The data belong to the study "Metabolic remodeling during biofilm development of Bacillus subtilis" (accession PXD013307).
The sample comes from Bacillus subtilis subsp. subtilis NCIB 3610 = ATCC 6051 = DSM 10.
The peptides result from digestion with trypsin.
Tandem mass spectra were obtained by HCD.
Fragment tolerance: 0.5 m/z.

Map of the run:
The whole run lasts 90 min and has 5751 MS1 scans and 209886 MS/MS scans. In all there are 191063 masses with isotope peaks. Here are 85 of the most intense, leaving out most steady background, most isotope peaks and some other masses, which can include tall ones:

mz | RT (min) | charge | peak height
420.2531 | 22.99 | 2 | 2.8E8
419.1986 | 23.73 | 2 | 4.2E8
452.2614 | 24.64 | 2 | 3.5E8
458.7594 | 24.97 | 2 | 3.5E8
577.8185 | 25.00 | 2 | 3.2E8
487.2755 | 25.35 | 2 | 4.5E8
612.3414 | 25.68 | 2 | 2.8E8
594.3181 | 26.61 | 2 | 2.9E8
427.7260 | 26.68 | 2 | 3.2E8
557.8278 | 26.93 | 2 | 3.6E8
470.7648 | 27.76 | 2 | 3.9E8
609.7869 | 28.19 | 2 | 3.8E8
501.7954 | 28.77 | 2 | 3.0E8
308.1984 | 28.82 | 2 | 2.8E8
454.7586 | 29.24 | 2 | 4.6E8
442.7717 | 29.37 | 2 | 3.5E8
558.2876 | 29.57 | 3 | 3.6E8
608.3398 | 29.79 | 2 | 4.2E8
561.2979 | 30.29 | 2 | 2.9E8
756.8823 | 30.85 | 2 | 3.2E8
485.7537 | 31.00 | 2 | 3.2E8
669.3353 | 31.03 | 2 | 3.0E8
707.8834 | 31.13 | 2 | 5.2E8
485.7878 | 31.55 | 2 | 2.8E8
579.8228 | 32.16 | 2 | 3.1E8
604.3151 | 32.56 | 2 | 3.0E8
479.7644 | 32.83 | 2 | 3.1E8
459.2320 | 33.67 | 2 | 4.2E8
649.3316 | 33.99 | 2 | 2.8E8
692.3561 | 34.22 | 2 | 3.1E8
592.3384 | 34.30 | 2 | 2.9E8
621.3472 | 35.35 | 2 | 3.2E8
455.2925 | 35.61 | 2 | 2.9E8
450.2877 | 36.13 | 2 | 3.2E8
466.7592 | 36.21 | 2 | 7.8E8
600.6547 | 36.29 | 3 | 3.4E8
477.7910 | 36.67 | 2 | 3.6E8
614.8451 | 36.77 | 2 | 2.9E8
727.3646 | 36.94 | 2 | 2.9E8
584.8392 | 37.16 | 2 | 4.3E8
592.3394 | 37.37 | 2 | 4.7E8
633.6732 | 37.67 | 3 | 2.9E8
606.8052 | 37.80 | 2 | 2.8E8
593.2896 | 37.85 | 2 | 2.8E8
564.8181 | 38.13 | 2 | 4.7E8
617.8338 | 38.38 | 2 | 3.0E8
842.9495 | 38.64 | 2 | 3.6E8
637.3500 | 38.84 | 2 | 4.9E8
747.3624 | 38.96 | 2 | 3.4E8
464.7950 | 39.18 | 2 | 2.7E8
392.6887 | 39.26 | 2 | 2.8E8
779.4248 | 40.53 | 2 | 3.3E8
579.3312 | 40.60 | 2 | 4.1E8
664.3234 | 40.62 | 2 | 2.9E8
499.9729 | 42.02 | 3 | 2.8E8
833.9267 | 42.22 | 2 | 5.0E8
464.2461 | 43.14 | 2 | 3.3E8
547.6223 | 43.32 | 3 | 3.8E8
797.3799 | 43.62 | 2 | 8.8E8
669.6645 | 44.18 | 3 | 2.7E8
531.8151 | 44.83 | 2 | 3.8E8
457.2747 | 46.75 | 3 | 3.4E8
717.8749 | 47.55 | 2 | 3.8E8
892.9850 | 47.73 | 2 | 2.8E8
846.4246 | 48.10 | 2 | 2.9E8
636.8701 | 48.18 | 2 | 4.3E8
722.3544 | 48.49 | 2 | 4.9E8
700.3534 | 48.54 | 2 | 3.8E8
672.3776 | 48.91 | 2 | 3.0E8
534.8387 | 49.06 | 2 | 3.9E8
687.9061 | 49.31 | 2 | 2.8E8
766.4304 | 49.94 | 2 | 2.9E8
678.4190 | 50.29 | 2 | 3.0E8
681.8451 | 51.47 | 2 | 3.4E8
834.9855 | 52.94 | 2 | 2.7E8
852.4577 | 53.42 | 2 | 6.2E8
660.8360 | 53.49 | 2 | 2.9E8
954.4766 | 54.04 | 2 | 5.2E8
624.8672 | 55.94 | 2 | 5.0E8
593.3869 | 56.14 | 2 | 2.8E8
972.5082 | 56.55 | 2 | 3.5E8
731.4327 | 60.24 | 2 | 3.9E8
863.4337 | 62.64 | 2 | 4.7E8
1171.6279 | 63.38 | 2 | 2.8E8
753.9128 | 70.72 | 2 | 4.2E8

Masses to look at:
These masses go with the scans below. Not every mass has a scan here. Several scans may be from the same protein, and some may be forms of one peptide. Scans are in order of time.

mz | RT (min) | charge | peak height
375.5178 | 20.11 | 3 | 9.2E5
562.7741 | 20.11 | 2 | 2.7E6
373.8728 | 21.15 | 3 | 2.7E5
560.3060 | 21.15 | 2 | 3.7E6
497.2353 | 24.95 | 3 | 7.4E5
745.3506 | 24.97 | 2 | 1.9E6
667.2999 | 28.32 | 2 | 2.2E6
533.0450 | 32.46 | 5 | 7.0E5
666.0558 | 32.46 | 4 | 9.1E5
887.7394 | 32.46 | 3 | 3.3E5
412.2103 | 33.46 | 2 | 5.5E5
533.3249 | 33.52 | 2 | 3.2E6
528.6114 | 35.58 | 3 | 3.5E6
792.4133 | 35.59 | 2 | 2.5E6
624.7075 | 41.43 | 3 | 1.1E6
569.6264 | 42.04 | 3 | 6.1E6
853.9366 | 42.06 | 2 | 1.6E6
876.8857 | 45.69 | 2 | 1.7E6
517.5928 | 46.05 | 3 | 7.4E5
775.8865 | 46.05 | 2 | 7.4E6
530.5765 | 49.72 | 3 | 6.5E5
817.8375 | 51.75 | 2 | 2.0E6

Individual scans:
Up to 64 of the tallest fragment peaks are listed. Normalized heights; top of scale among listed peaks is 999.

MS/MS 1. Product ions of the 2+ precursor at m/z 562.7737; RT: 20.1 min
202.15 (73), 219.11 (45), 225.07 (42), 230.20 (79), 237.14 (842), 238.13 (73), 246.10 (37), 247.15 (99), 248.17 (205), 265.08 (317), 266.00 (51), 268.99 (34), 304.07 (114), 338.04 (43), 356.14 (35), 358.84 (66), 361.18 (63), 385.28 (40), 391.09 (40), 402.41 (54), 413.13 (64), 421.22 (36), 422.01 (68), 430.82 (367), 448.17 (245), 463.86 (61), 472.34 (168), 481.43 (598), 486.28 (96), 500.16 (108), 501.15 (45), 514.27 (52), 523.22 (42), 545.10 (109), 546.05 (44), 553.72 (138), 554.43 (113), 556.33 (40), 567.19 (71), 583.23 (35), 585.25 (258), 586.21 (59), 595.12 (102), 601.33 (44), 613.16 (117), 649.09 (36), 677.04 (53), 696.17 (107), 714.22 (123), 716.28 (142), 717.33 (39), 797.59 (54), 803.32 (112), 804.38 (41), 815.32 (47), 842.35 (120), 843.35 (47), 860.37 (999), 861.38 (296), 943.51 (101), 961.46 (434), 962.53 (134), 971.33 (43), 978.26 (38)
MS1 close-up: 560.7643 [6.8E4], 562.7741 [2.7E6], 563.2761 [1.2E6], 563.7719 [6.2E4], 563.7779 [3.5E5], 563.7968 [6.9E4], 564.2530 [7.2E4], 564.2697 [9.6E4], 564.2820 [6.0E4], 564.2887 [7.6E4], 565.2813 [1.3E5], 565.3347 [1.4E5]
Fragment assignments:
- 860.37: y8
- 237.14: a2
- 481.43: y9^2+
- 961.46: y9
- 430.82: y8^2+
- 265.08: b2
- 861.38: y8 iso1
- 585.25: y5
- 448.17: y4
- 248.17: y2
- 472.34: y9-18^2+
- 716.28: y6
- 553.72: p-18^2+
- 962.53: y9 iso1
- 842.35: y8-18
- 304.07: b3-18
- 803.32: y7
- 247.15: b2-18
- 567.19: y5-18
- 361.18: y3
- 586.21: y5 iso1
- 804.38: y7 iso1
- 391.09: b4-18
- 717.33: y6 iso1
- 978.26: b9
Peptide: YTGSMHSLTK (prob. 0.99)

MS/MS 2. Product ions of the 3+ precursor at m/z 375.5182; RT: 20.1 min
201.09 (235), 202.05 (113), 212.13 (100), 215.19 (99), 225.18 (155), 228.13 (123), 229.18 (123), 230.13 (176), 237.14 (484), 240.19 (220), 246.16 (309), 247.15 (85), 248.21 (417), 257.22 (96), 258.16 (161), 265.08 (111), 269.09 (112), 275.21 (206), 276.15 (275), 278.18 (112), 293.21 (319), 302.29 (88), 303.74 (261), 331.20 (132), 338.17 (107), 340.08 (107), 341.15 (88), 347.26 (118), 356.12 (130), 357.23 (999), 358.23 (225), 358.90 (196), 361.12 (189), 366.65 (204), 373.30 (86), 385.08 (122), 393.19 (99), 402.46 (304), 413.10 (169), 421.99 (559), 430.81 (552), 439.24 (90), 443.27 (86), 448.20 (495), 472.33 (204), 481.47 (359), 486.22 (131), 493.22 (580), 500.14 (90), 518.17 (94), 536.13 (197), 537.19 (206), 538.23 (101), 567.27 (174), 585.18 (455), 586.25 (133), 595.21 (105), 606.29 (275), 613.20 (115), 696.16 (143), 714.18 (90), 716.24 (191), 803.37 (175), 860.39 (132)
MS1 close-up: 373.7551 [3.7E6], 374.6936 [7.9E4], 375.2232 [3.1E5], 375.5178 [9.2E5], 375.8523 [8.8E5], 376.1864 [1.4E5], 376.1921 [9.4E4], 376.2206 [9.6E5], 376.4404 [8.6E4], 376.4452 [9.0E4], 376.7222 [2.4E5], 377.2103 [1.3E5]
The same neutral mass as scan 1, at another charge and at about the same time. The peaks in common include that scan's y3, y4, y5, y6, y7, y8, y8^2+ and y9^2+.
Fragment assignments:
- 430.81: y8^2+
- 448.20: y4
- 237.14: a2
- 585.18: y5
- 248.21: y2
- 481.47: y9^2+
- 293.21: y5^2+
- 402.46: y7^2+
- 358.90: y6^2+
- 716.24: y6
- 361.12: y3
- 803.37: y7
- 586.25: y5 iso1
- 860.39: y8
- 265.08: b2
- 439.24: b8^2+
Peptide: YTGSMHSLTK (prob. 0.99)

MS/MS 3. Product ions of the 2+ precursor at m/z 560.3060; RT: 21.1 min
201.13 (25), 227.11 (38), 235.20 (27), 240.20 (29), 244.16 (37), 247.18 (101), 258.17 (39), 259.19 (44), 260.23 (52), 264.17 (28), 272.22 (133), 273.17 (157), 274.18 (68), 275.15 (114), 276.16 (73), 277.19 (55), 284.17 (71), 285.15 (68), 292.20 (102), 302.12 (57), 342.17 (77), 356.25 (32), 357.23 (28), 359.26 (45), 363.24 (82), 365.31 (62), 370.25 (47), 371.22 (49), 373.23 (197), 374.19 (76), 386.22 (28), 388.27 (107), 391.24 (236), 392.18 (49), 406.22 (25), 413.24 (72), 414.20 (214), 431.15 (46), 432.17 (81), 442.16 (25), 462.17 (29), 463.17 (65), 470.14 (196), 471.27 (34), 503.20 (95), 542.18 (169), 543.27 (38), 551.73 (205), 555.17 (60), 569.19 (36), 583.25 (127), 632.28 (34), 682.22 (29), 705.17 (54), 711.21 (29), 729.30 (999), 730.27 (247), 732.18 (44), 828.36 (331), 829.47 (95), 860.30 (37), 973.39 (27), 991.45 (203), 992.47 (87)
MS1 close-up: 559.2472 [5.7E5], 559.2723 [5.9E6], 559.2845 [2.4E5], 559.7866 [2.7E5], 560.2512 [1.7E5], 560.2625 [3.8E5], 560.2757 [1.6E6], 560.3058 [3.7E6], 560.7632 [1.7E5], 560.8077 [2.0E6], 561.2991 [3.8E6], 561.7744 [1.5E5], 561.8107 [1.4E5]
Fragment assignments:
- 729.30: y6
- 828.36: y7
- 730.27: y6 iso1
- 391.24: b3
- 991.45: y8
- 373.23: b3-18
- 470.14: b4-18
- 275.15: b2-17
- 388.27: y3
- 292.20: b2
- 503.20: y4
- 829.47: y7 iso1
- 992.47: y8 iso1
- 363.24: a3
- 260.23: y2
- 371.22: y3-17
- 392.18: b3 iso1
- 370.25: y3-18
- 860.30: b7
- 632.28: y5
- 711.21: y6-18
- 264.17: a2
Peptide: KYVPEDQIK (prob. 0.99)

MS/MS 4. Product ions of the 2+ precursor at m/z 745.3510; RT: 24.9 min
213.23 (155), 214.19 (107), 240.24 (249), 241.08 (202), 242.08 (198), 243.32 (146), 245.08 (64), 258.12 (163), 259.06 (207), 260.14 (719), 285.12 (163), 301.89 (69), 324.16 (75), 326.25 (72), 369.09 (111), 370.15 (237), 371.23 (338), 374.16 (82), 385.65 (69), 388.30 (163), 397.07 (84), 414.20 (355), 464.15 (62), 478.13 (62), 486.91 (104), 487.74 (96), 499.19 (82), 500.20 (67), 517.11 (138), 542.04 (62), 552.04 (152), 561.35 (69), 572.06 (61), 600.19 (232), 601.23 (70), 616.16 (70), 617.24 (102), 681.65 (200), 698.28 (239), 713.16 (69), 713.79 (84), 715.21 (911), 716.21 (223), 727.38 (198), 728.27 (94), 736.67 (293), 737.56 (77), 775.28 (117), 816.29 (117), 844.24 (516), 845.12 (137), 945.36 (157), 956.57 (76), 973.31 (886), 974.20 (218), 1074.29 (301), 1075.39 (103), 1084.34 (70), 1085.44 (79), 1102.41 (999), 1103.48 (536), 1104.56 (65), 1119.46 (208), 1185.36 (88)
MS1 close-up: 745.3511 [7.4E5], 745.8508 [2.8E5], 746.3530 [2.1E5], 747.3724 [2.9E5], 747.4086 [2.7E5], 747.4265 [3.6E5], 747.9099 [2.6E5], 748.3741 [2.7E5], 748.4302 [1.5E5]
Fragment assignments:
- 1102.41: b8
- 715.21: b5
- 973.31: b7
- 260.14: y2
- 1103.48: b8 iso1
- 844.24: b6
- 414.20: b3
- 698.28: b5-17
- 370.15: y3-18
- 600.19: b4
- 716.21: b5 iso1
- 974.20: b7 iso1
- 388.30: y3 or y6^2+
- 285.12: b2
- 945.36: a7
- 517.11: y4
- 845.12: b6 iso1
- 775.28: y6
- 816.29: a6
- 397.07: b3-17
- 499.19: y4-18
- 1085.44: b8-17
- 324.16: y5^2+
- 1084.34: b8-18
- 601.23: b4 iso1
Peptide: RQEWDEEEQLK (prob. 0.99)

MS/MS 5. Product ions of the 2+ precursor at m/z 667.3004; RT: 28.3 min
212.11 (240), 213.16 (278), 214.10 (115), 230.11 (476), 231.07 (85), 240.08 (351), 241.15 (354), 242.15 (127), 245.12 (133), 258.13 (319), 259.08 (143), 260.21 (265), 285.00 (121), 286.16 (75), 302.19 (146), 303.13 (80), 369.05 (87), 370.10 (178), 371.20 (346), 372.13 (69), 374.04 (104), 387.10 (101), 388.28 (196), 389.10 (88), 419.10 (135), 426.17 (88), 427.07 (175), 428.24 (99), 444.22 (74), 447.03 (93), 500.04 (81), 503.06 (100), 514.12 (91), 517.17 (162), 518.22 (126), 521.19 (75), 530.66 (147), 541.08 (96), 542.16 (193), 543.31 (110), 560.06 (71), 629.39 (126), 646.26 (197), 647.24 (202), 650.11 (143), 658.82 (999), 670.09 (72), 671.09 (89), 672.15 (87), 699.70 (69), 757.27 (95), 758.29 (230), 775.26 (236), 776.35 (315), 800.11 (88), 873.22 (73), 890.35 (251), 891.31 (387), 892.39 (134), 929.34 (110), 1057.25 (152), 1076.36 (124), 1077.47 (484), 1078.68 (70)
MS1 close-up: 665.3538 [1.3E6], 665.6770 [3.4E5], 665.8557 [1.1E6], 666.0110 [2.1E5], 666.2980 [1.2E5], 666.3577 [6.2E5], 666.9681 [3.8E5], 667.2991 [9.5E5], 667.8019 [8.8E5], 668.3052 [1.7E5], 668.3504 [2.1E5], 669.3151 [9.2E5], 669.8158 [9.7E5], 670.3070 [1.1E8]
Against scan 4, this peptide measures about 156.10 Da lighter. Shared peaks include that scan's y2, y4 and y6. Shifted by that mass: scan 4's b3 to 258.13 (b2 here), b4 to 444.22 (b3 here).
Fragment assignments:
- 230.11: a2
- 241.15: b2-17
- 240.08: b2-18
- 371.20: y3-17
- 258.13: b2
- 260.21: y2
- 890.35: y7
- 775.26: y6
- 758.29: y6-17
- 646.26: y5
- 388.28: y3
- 542.16: b4-17
- 370.10: y3-18
- 427.07: b3-17
- 517.17: y4
- 1057.25: b8-17
- 1076.36: y8
- 929.34: b7-17
- 541.08: b4-18
- 671.09: b5-17
- 426.17: b3-18
- 444.22: b3
- 873.22: y7-17
- 670.09: b5-18
- 372.13: y3-17 iso1
Peptide: QEWDEEEQLK (prob. 0.99)

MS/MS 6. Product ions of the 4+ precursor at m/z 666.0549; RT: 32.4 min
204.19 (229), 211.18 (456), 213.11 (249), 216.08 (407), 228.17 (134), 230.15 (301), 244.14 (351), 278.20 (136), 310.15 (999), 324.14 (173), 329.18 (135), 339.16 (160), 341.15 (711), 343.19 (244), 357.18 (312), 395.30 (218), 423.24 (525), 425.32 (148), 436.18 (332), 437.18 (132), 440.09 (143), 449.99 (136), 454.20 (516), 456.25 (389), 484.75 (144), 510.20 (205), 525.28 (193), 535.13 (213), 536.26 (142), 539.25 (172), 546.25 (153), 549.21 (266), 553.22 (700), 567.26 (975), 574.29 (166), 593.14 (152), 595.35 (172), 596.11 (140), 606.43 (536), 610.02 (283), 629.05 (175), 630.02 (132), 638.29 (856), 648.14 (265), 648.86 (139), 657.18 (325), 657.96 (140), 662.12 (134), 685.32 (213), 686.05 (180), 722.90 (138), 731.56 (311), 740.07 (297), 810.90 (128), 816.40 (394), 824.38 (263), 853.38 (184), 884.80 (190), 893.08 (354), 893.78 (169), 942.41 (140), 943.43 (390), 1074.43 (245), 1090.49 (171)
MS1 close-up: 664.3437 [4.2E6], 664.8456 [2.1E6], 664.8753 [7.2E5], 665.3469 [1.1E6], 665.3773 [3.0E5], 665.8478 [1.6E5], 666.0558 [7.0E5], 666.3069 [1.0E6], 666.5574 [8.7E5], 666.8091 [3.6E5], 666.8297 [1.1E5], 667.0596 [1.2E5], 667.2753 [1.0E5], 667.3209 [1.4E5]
Fragment assignments:
- 341.15: y3
- 606.43: y10^2+
- 216.08: b2
- 816.40: y21^3+
- 456.25: y4
- 893.08: y15^2+
- 657.18: b12^2+
- 731.56: y12^2+
- 549.21: b15^3+
- 648.14: b6-17 or b12-18^2+
- 824.38: y14^2+
- 1074.43: y9
- 204.19: y2
- 942.41: y16^2+
Peptide: SQDNYGLVHADLHHGNFNWDHGK (prob. 0.99)

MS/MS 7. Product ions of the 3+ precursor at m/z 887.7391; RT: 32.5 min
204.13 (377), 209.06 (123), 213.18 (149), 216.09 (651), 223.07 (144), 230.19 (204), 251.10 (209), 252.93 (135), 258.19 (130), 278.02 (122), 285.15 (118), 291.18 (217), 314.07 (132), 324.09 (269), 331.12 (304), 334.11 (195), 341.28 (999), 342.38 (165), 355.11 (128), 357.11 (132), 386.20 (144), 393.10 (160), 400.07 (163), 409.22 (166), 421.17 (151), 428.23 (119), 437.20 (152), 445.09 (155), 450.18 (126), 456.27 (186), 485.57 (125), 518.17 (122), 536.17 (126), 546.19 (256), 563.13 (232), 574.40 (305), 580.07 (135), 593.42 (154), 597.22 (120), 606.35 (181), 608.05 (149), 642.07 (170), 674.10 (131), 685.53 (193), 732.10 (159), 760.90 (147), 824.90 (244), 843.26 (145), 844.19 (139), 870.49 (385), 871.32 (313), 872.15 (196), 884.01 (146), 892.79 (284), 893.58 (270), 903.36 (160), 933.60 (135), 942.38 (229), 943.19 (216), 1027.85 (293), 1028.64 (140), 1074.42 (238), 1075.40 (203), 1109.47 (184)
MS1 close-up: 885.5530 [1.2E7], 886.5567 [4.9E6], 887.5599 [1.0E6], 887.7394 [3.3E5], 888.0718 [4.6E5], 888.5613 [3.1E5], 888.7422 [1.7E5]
The same neutral mass as scan 6, at another charge and at about the same time. Recurring here: that scan's b2, y2, y3, y4, y9, y10^2+ and y16^2+.
Fragment assignments:
- 341.28: y3
- 216.09: b2
- 204.13: y2
- 331.12: b3
- 1074.42: y9
- 942.38: y16^2+
- 1075.40: y9 iso1
- 456.27: y4
- 1109.47: y19^2+
- 606.35: y10^2+
- 903.36: y7
- 445.09: b4
- 314.07: b3-17
Peptide: SQDNYGLVHADLHHGNFNWDHGK (prob. 0.99)

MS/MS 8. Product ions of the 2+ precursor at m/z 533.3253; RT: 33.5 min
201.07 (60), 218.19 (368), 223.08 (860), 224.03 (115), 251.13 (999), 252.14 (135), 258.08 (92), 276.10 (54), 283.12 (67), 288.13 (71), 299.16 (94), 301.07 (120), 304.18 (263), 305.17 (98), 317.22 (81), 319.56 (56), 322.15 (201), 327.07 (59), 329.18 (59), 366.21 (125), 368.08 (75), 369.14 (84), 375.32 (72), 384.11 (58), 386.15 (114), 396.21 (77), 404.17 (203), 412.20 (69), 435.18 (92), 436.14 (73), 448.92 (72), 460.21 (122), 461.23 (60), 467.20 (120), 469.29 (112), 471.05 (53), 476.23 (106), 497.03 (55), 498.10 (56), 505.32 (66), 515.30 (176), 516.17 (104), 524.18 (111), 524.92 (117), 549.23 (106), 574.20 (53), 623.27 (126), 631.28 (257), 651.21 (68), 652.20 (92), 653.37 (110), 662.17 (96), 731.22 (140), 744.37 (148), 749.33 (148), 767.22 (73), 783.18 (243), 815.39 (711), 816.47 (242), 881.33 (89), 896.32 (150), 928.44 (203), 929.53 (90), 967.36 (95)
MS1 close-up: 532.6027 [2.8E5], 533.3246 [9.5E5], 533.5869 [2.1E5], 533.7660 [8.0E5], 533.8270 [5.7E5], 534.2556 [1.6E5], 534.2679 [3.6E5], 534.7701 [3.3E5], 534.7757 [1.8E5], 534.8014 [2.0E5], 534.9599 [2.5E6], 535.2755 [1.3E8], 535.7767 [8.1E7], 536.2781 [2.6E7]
Fragment assignments:
- 251.13: b2
- 223.08: a2
- 815.39: y9
- 218.19: y2
- 304.18: b3-18
- 631.28: y7
- 816.47: y9 iso1
- 928.44: y10
- 404.17: y4
- 322.15: b3
- 744.37: y8
- 749.33: b8
- 386.15: y4-18
- 524.18: p-18^2+
- 549.23: b6
- 299.16: y3-18
- 435.18: b4
- 929.53: y10 iso1
- 317.22: y3
- 201.07: y2-17
- 574.20: y6
Peptide: HLAIGGISVAK (prob. 0.99)

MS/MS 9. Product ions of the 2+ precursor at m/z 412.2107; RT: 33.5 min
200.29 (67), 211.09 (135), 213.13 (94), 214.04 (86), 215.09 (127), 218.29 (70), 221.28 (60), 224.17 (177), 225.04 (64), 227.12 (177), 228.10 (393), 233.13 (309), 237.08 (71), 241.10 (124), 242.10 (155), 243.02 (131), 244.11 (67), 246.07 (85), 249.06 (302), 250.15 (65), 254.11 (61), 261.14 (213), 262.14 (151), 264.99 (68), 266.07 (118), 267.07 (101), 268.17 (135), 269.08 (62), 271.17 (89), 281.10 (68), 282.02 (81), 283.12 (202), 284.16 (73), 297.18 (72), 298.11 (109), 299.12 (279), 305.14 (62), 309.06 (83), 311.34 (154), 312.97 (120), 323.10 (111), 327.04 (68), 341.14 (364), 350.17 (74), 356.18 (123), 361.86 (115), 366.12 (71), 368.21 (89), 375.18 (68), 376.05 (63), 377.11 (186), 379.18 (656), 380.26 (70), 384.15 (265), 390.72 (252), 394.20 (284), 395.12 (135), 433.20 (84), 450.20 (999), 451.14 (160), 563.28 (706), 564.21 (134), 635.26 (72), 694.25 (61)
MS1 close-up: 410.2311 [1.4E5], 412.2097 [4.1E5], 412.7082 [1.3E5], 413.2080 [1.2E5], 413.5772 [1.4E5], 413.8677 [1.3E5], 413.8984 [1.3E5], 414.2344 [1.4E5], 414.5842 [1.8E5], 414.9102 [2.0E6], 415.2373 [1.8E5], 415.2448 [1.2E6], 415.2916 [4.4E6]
Fragment assignments:
- 450.20: y4
- 563.28: y5
- 379.18: y3
- 233.13: a2
- 261.14: b2
- 451.14: y4 iso1
- 564.21: y5 iso1
- 356.18: b3-18
- 433.20: y4-17
- 380.26: y3 iso1
- 305.14: y2-17
- 694.25: y6
Peptide: EMLAGFR (prob. 0.75); alternatively something else (prob. 0.25)

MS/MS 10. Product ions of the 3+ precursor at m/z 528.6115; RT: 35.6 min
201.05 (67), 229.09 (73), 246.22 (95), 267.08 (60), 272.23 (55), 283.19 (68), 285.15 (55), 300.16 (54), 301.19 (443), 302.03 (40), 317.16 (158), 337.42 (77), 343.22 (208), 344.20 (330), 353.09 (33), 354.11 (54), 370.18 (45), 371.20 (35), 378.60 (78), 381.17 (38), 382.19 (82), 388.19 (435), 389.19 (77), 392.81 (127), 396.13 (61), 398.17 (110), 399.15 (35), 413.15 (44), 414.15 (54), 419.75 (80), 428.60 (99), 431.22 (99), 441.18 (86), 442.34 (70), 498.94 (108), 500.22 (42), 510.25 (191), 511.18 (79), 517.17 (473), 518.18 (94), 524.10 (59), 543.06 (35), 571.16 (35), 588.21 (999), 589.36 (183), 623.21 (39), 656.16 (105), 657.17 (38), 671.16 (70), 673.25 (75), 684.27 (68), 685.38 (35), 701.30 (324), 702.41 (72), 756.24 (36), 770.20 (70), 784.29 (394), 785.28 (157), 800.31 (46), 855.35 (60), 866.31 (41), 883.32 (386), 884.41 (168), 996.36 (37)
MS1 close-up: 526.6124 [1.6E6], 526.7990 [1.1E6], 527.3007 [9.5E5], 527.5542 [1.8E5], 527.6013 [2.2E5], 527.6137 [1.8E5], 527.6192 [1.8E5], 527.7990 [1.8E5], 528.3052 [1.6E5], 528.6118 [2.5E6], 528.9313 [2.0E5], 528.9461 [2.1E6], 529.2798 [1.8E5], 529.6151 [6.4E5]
Fragment assignments:
- 588.21: y6
- 517.17: y5
- 388.19: y4
- 784.29: b6
- 883.32: b7
- 701.30: y7
- 589.36: y6 iso1
- 884.41: b7 iso1
- 317.16: y3
- 785.28: b6 iso1
- 392.81: b6^2+
- 398.17: b3
- 498.94: b8^2+
- 656.16: b5
- 246.22: y2
- 518.18: y5 iso1
- 389.19: y4 iso1
- 229.09: y2-17
- 702.41: y7 iso1
- 684.27: y7-17
- 800.31: y8
- 866.31: b7-17
- 657.17: b5 iso1
- 996.36: b8
- 571.16: y6-17
- 685.38: y7-17 iso1
- 399.15: b3 iso1
Peptide: IFHEEQVLAEAAAR (prob. 0.99)

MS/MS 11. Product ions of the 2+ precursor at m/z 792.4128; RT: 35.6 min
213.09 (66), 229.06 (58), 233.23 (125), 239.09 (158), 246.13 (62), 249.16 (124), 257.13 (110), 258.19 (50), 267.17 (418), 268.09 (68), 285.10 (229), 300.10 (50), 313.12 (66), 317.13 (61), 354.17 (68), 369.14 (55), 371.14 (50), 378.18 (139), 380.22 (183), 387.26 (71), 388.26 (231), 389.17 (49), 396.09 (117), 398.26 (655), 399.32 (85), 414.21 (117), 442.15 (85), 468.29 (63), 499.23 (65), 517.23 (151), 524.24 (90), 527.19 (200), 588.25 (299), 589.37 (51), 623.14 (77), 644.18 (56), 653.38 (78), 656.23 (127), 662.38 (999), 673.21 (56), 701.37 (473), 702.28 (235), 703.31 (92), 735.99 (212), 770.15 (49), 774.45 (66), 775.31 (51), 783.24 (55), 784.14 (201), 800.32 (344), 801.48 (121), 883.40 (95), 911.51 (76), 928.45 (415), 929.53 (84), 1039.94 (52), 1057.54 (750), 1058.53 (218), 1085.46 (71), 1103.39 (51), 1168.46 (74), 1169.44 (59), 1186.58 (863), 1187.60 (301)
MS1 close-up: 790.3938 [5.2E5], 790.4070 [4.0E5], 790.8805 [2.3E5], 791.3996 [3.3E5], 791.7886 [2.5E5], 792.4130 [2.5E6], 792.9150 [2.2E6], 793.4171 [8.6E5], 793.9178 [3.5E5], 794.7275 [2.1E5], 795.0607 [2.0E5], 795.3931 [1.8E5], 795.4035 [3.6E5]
Same neutral mass as scan 10, at another charge and at about the same time. Shared peaks include scan 10's b7, y2, y3, y4, y5, y6, y7 and y8.
Fragment assignments:
- 662.38: y12^2+
- 1186.58: y11
- 1057.54: y10
- 398.26: b3
- 701.37: y7
- 928.45: y9
- 800.32: y8
- 1187.60: y11 iso1
- 588.25: y6
- 702.28: y7 iso1
- 388.26: y4
- 1058.53: y10 iso1
- 735.99: y13^2+
- 527.19: b4
- 380.22: b3-18
- 517.23: y5
- 656.23: b5
- 233.23: a2
- 801.48: y8 iso1
- 883.40: b7
- 399.32: b3 iso1
- 442.15: b7^2+
- 929.53: y9 iso1
- 911.51: y9-17
- 246.13: y2
- 317.13: y3
- 229.06: y2-17
- 589.37: y6 iso1
- 300.10: y3-17
- 371.14: y4-17
- 389.17: y4 iso1
Peptide: IFHEEQVLAEAAAR (prob. 0.99)

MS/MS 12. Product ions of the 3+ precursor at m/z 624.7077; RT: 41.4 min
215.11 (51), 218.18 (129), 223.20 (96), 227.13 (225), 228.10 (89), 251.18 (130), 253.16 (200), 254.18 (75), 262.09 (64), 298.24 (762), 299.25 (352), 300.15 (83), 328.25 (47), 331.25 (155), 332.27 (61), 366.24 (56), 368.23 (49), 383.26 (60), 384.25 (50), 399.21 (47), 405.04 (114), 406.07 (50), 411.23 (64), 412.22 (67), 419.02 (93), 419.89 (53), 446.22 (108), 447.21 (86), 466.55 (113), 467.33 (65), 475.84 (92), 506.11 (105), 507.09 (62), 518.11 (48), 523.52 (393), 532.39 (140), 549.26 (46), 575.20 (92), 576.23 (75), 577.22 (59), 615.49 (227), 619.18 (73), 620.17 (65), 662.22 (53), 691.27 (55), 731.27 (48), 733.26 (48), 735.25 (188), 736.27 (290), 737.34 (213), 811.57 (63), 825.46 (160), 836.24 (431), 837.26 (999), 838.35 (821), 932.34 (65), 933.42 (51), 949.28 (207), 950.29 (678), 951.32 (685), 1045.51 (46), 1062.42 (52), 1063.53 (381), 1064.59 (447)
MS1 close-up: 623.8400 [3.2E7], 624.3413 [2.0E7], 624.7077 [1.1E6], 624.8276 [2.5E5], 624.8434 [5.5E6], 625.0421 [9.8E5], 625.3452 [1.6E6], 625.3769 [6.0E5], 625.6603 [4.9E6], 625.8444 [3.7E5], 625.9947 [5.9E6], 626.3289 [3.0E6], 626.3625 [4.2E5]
Fragment assignments:
- 615.49: y6
- 825.46: y8
- 251.18: b2
- 218.18: b4^2+
- 223.20: a2
- 811.57: y17^2+
- 691.27: y14^2+
- 549.26: b6
Peptide: HLAIGGISVAKPLPSLNGK (prob. 0.90)

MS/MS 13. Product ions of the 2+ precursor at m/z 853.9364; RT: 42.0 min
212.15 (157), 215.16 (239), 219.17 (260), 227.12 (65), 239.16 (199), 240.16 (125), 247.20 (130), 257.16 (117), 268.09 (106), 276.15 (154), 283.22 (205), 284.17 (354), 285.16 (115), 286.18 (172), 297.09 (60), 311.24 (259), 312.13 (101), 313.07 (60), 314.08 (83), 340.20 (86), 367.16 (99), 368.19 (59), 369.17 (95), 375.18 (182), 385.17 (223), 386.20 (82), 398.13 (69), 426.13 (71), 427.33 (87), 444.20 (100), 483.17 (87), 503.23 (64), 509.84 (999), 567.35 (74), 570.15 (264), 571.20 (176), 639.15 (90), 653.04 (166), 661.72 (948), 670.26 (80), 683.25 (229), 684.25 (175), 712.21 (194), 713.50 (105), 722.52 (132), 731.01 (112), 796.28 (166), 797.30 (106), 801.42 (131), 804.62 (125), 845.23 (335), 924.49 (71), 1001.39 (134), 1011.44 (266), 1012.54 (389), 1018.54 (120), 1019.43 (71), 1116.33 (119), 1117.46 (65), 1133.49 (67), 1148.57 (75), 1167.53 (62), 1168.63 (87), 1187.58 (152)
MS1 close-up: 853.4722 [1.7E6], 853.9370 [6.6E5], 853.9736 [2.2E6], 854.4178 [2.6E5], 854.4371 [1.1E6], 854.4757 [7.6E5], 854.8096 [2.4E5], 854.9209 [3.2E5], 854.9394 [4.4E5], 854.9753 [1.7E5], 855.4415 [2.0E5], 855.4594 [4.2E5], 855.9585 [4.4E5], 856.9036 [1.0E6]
Fragment assignments:
- 509.84: y8^2+
- 845.23: p-18^2+
- 219.17: a2
- 375.18: b3
- 1187.58: y10-17
- 801.42: y6-17
- 247.20: b2
- 804.62: y13^2+
- 1018.54: y8
- 731.01: y12^2+
- 444.20: y3
- 427.33: y3-17
- 670.26: y5-17
- 567.35: y9^2+
- 1019.43: y8 iso1
- 1133.49: y9
- 503.23: b4
Peptide: VFQQADSLMNELRR (prob. 0.99)

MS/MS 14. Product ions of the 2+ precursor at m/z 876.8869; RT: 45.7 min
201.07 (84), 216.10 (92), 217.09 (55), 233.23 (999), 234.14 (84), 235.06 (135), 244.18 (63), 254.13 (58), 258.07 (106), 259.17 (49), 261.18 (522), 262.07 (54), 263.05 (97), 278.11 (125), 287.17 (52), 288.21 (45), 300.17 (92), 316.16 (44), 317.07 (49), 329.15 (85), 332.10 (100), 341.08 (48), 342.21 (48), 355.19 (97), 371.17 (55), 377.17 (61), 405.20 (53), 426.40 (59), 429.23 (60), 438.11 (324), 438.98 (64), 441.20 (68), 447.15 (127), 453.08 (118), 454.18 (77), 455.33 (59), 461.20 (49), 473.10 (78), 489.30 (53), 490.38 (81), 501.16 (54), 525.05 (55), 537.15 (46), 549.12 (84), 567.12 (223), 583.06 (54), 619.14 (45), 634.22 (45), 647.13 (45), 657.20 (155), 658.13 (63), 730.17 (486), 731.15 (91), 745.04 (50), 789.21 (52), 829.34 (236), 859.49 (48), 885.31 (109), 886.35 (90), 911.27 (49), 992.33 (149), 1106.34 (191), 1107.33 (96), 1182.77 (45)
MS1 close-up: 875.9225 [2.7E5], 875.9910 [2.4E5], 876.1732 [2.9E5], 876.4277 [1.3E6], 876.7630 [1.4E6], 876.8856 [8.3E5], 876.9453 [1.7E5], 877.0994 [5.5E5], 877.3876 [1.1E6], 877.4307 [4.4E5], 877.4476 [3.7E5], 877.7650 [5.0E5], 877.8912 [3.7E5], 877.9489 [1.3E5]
Fragment assignments:
- 233.23: a2
- 261.18: b2
- 730.17: y5
- 438.11: y3
- 829.34: y6
- 567.12: y4
- 1106.34: y8
- 992.33: y7
- 447.15: b4
- 278.11: y2
- 332.10: b3
- 1107.33: y8 iso1
- 731.15: y5 iso1
- 549.12: y4-18
- 438.98: y3 iso1
- 429.23: b4-18
- 501.16: b5-17
- 619.14: a6
- 647.13: b6
Peptide: FLADAENYVYEC(+57.02)MK (prob. 0.99)

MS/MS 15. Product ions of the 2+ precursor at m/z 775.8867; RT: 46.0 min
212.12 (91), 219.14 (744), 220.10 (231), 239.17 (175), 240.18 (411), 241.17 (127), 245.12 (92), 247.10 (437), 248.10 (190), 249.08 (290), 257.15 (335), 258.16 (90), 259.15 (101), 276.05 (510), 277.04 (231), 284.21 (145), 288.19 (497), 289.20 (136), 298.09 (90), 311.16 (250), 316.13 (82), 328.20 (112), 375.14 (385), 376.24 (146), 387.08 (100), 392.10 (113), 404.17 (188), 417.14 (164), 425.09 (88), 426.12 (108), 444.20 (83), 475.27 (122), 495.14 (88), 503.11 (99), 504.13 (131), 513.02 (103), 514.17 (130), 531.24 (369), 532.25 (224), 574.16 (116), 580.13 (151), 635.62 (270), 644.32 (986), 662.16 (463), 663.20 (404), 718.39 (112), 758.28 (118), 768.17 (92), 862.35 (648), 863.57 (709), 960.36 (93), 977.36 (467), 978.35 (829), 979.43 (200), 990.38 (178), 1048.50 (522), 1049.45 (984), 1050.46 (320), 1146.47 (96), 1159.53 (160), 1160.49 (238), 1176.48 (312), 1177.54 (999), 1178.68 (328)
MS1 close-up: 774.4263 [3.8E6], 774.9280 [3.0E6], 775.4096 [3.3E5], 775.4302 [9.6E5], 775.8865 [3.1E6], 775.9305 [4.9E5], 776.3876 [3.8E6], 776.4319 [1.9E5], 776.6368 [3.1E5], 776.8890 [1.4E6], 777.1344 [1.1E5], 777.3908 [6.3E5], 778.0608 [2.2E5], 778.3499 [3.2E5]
Compared with scan 13, the neutral mass is about 156.10 Da lighter. Recurring here: scan 13's b2, b3 and b4. Shifted by that mass: that scan's y3 to 288.19 (y2 here), y8 to 862.35 (y7 here), y9 to 977.36 (y8 here).
Fragment assignments:
- 219.14: a2
- 862.35: y7
- 1048.50: y9
- 288.19: y2
- 977.36: y8
- 662.16: y5
- 247.10: b2
- 375.14: b3
- 531.24: y4
- 1176.48: y10
- 417.14: y3
- 1159.53: y10-17
- 514.17: y4-17
- 475.27: a4
- 758.28: b7-18 or y6-17
- 574.16: b5
- 503.11: b4
- 960.36: y8-17
Peptide: VFQQADSLMNELR (prob. 0.99)

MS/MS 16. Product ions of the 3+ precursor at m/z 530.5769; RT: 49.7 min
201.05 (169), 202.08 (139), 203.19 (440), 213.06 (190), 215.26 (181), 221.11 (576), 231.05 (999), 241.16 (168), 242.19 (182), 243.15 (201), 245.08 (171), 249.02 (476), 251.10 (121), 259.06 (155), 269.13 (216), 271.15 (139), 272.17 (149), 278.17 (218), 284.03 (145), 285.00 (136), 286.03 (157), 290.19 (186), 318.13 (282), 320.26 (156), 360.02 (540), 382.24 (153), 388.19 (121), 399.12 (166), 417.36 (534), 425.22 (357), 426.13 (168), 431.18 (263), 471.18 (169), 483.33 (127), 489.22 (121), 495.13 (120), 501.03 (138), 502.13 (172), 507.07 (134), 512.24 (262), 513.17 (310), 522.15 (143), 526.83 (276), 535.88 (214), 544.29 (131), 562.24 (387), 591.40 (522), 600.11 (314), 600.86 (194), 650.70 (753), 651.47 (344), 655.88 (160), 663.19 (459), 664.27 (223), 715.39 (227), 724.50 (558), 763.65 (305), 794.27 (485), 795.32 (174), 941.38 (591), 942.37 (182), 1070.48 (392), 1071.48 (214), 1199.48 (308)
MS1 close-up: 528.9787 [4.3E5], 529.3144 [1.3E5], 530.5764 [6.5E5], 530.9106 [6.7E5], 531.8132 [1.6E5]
Fragment assignments:
- 650.70: y10^2+
- 941.38: y7
- 724.50: y11^2+
- 794.27: y6
- 663.19: y5
- 1070.48: y8
- 562.24: y4
- 425.22: y3
- 600.11: y9^2+
- 1199.48: y9
- 526.83: y8-18^2+
- 715.39: y11-18^2+
- 664.27: y5 iso1
- 278.17: y2
- 535.88: y8^2+
- 1071.48: y8 iso1
- 213.06: y3^2+
- 290.19: b3
- 942.37: y7 iso1
- 795.32: y6 iso1
- 502.13: b5-18
- 471.18: y7^2+
- 399.12: b7^2+
- 272.17: b3-18
- 507.07: y12^3+
- 544.29: y4-18
- 483.33: y11^3+
Peptide: AAFTEEFMTHFMK (prob. 0.99)

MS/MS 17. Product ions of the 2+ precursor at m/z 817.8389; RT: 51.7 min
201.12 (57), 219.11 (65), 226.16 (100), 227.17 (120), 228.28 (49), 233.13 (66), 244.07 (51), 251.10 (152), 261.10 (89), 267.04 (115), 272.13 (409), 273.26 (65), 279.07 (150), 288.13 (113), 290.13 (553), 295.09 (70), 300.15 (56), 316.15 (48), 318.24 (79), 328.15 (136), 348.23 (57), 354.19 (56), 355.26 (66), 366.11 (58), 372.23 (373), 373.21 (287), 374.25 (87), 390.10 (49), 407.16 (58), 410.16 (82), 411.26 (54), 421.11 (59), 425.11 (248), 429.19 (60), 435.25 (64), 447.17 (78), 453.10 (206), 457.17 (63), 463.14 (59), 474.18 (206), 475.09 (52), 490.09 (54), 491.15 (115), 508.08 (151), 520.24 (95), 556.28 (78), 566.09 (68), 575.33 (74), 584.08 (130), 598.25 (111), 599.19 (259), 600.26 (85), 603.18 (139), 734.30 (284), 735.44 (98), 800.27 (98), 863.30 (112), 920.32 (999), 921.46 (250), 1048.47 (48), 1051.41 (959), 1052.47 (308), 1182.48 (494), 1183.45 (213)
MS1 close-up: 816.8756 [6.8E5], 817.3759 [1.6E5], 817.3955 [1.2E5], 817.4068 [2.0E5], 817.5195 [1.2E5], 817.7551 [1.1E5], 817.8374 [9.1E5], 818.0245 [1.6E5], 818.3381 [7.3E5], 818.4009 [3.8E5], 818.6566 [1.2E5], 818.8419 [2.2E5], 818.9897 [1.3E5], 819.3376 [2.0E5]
Fragment assignments:
- 920.32: y7
- 1051.41: y8
- 290.13: b3
- 1182.48: y9
- 272.13: b3-18
- 1052.47: y8 iso1
- 734.30: y5
- 921.46: y7 iso1
- 425.11: a4
- 1183.45: y9 iso1
- 474.18: y3
- 453.10: b4
- 603.18: y4
- 584.08: b5
- 288.13: y2
- 863.30: y6
- 735.44: y5 iso1
- 556.28: a5
- 566.09: b5-18
- 457.17: y3-17
- 475.09: y3 iso1
Peptide: SSDYMMGEMEWLR (prob. 0.99)

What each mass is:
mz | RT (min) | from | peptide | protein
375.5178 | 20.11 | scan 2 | YTGSMHSLTK | amiN
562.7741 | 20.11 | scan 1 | YTGSMHSLTK | amiN
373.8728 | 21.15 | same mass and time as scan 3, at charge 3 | KYVPEDQIK | amiN
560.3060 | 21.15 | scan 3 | KYVPEDQIK | amiN
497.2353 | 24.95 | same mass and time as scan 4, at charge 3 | RQEWDEEEQLK | amiN
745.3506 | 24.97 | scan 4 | RQEWDEEEQLK | amiN
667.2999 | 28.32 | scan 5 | QEWDEEEQLK | amiN
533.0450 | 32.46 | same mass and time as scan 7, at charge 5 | SQDNYGLVHADLHHGNFNWDHGK | amiN
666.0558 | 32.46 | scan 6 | SQDNYGLVHADLHHGNFNWDHGK | amiN
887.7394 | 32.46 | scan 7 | SQDNYGLVHADLHHGNFNWDHGK | amiN
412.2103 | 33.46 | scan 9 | EMLAGFR (uncertain) | amiN, if the peptide is right
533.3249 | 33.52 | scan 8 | HLAIGGISVAK | amiN
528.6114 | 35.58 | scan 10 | IFHEEQVLAEAAAR | amiN
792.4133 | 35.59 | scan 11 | IFHEEQVLAEAAAR | amiN
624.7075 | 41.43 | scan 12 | HLAIGGISVAKPLPSLNGK | amiN
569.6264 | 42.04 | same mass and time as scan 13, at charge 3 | VFQQADSLMNELRR | amiN
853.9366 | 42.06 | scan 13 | VFQQADSLMNELRR | amiN
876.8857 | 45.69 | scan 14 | FLADAENYVYEC(+57.02)MK | amiN
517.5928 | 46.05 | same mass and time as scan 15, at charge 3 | VFQQADSLMNELR | amiN
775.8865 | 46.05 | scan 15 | VFQQADSLMNELR | amiN
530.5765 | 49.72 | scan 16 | AAFTEEFMTHFMK | amiN
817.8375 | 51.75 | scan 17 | SSDYMMGEMEWLR | amiN

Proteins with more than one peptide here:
- Scans 1, 2, 3, 4, 5, 6, 7, 8, 10, 11, 12, 13, 14, 15, 16 and 17: 13 peptides of Amicoumacin kinase (amiN, O34640). These scans cover residues 11-24, 34-47, 63-94, 136-145, 156-166, 169-191, 195-217 and 254-266 of its 336 residues. Scan 9 may belong here too.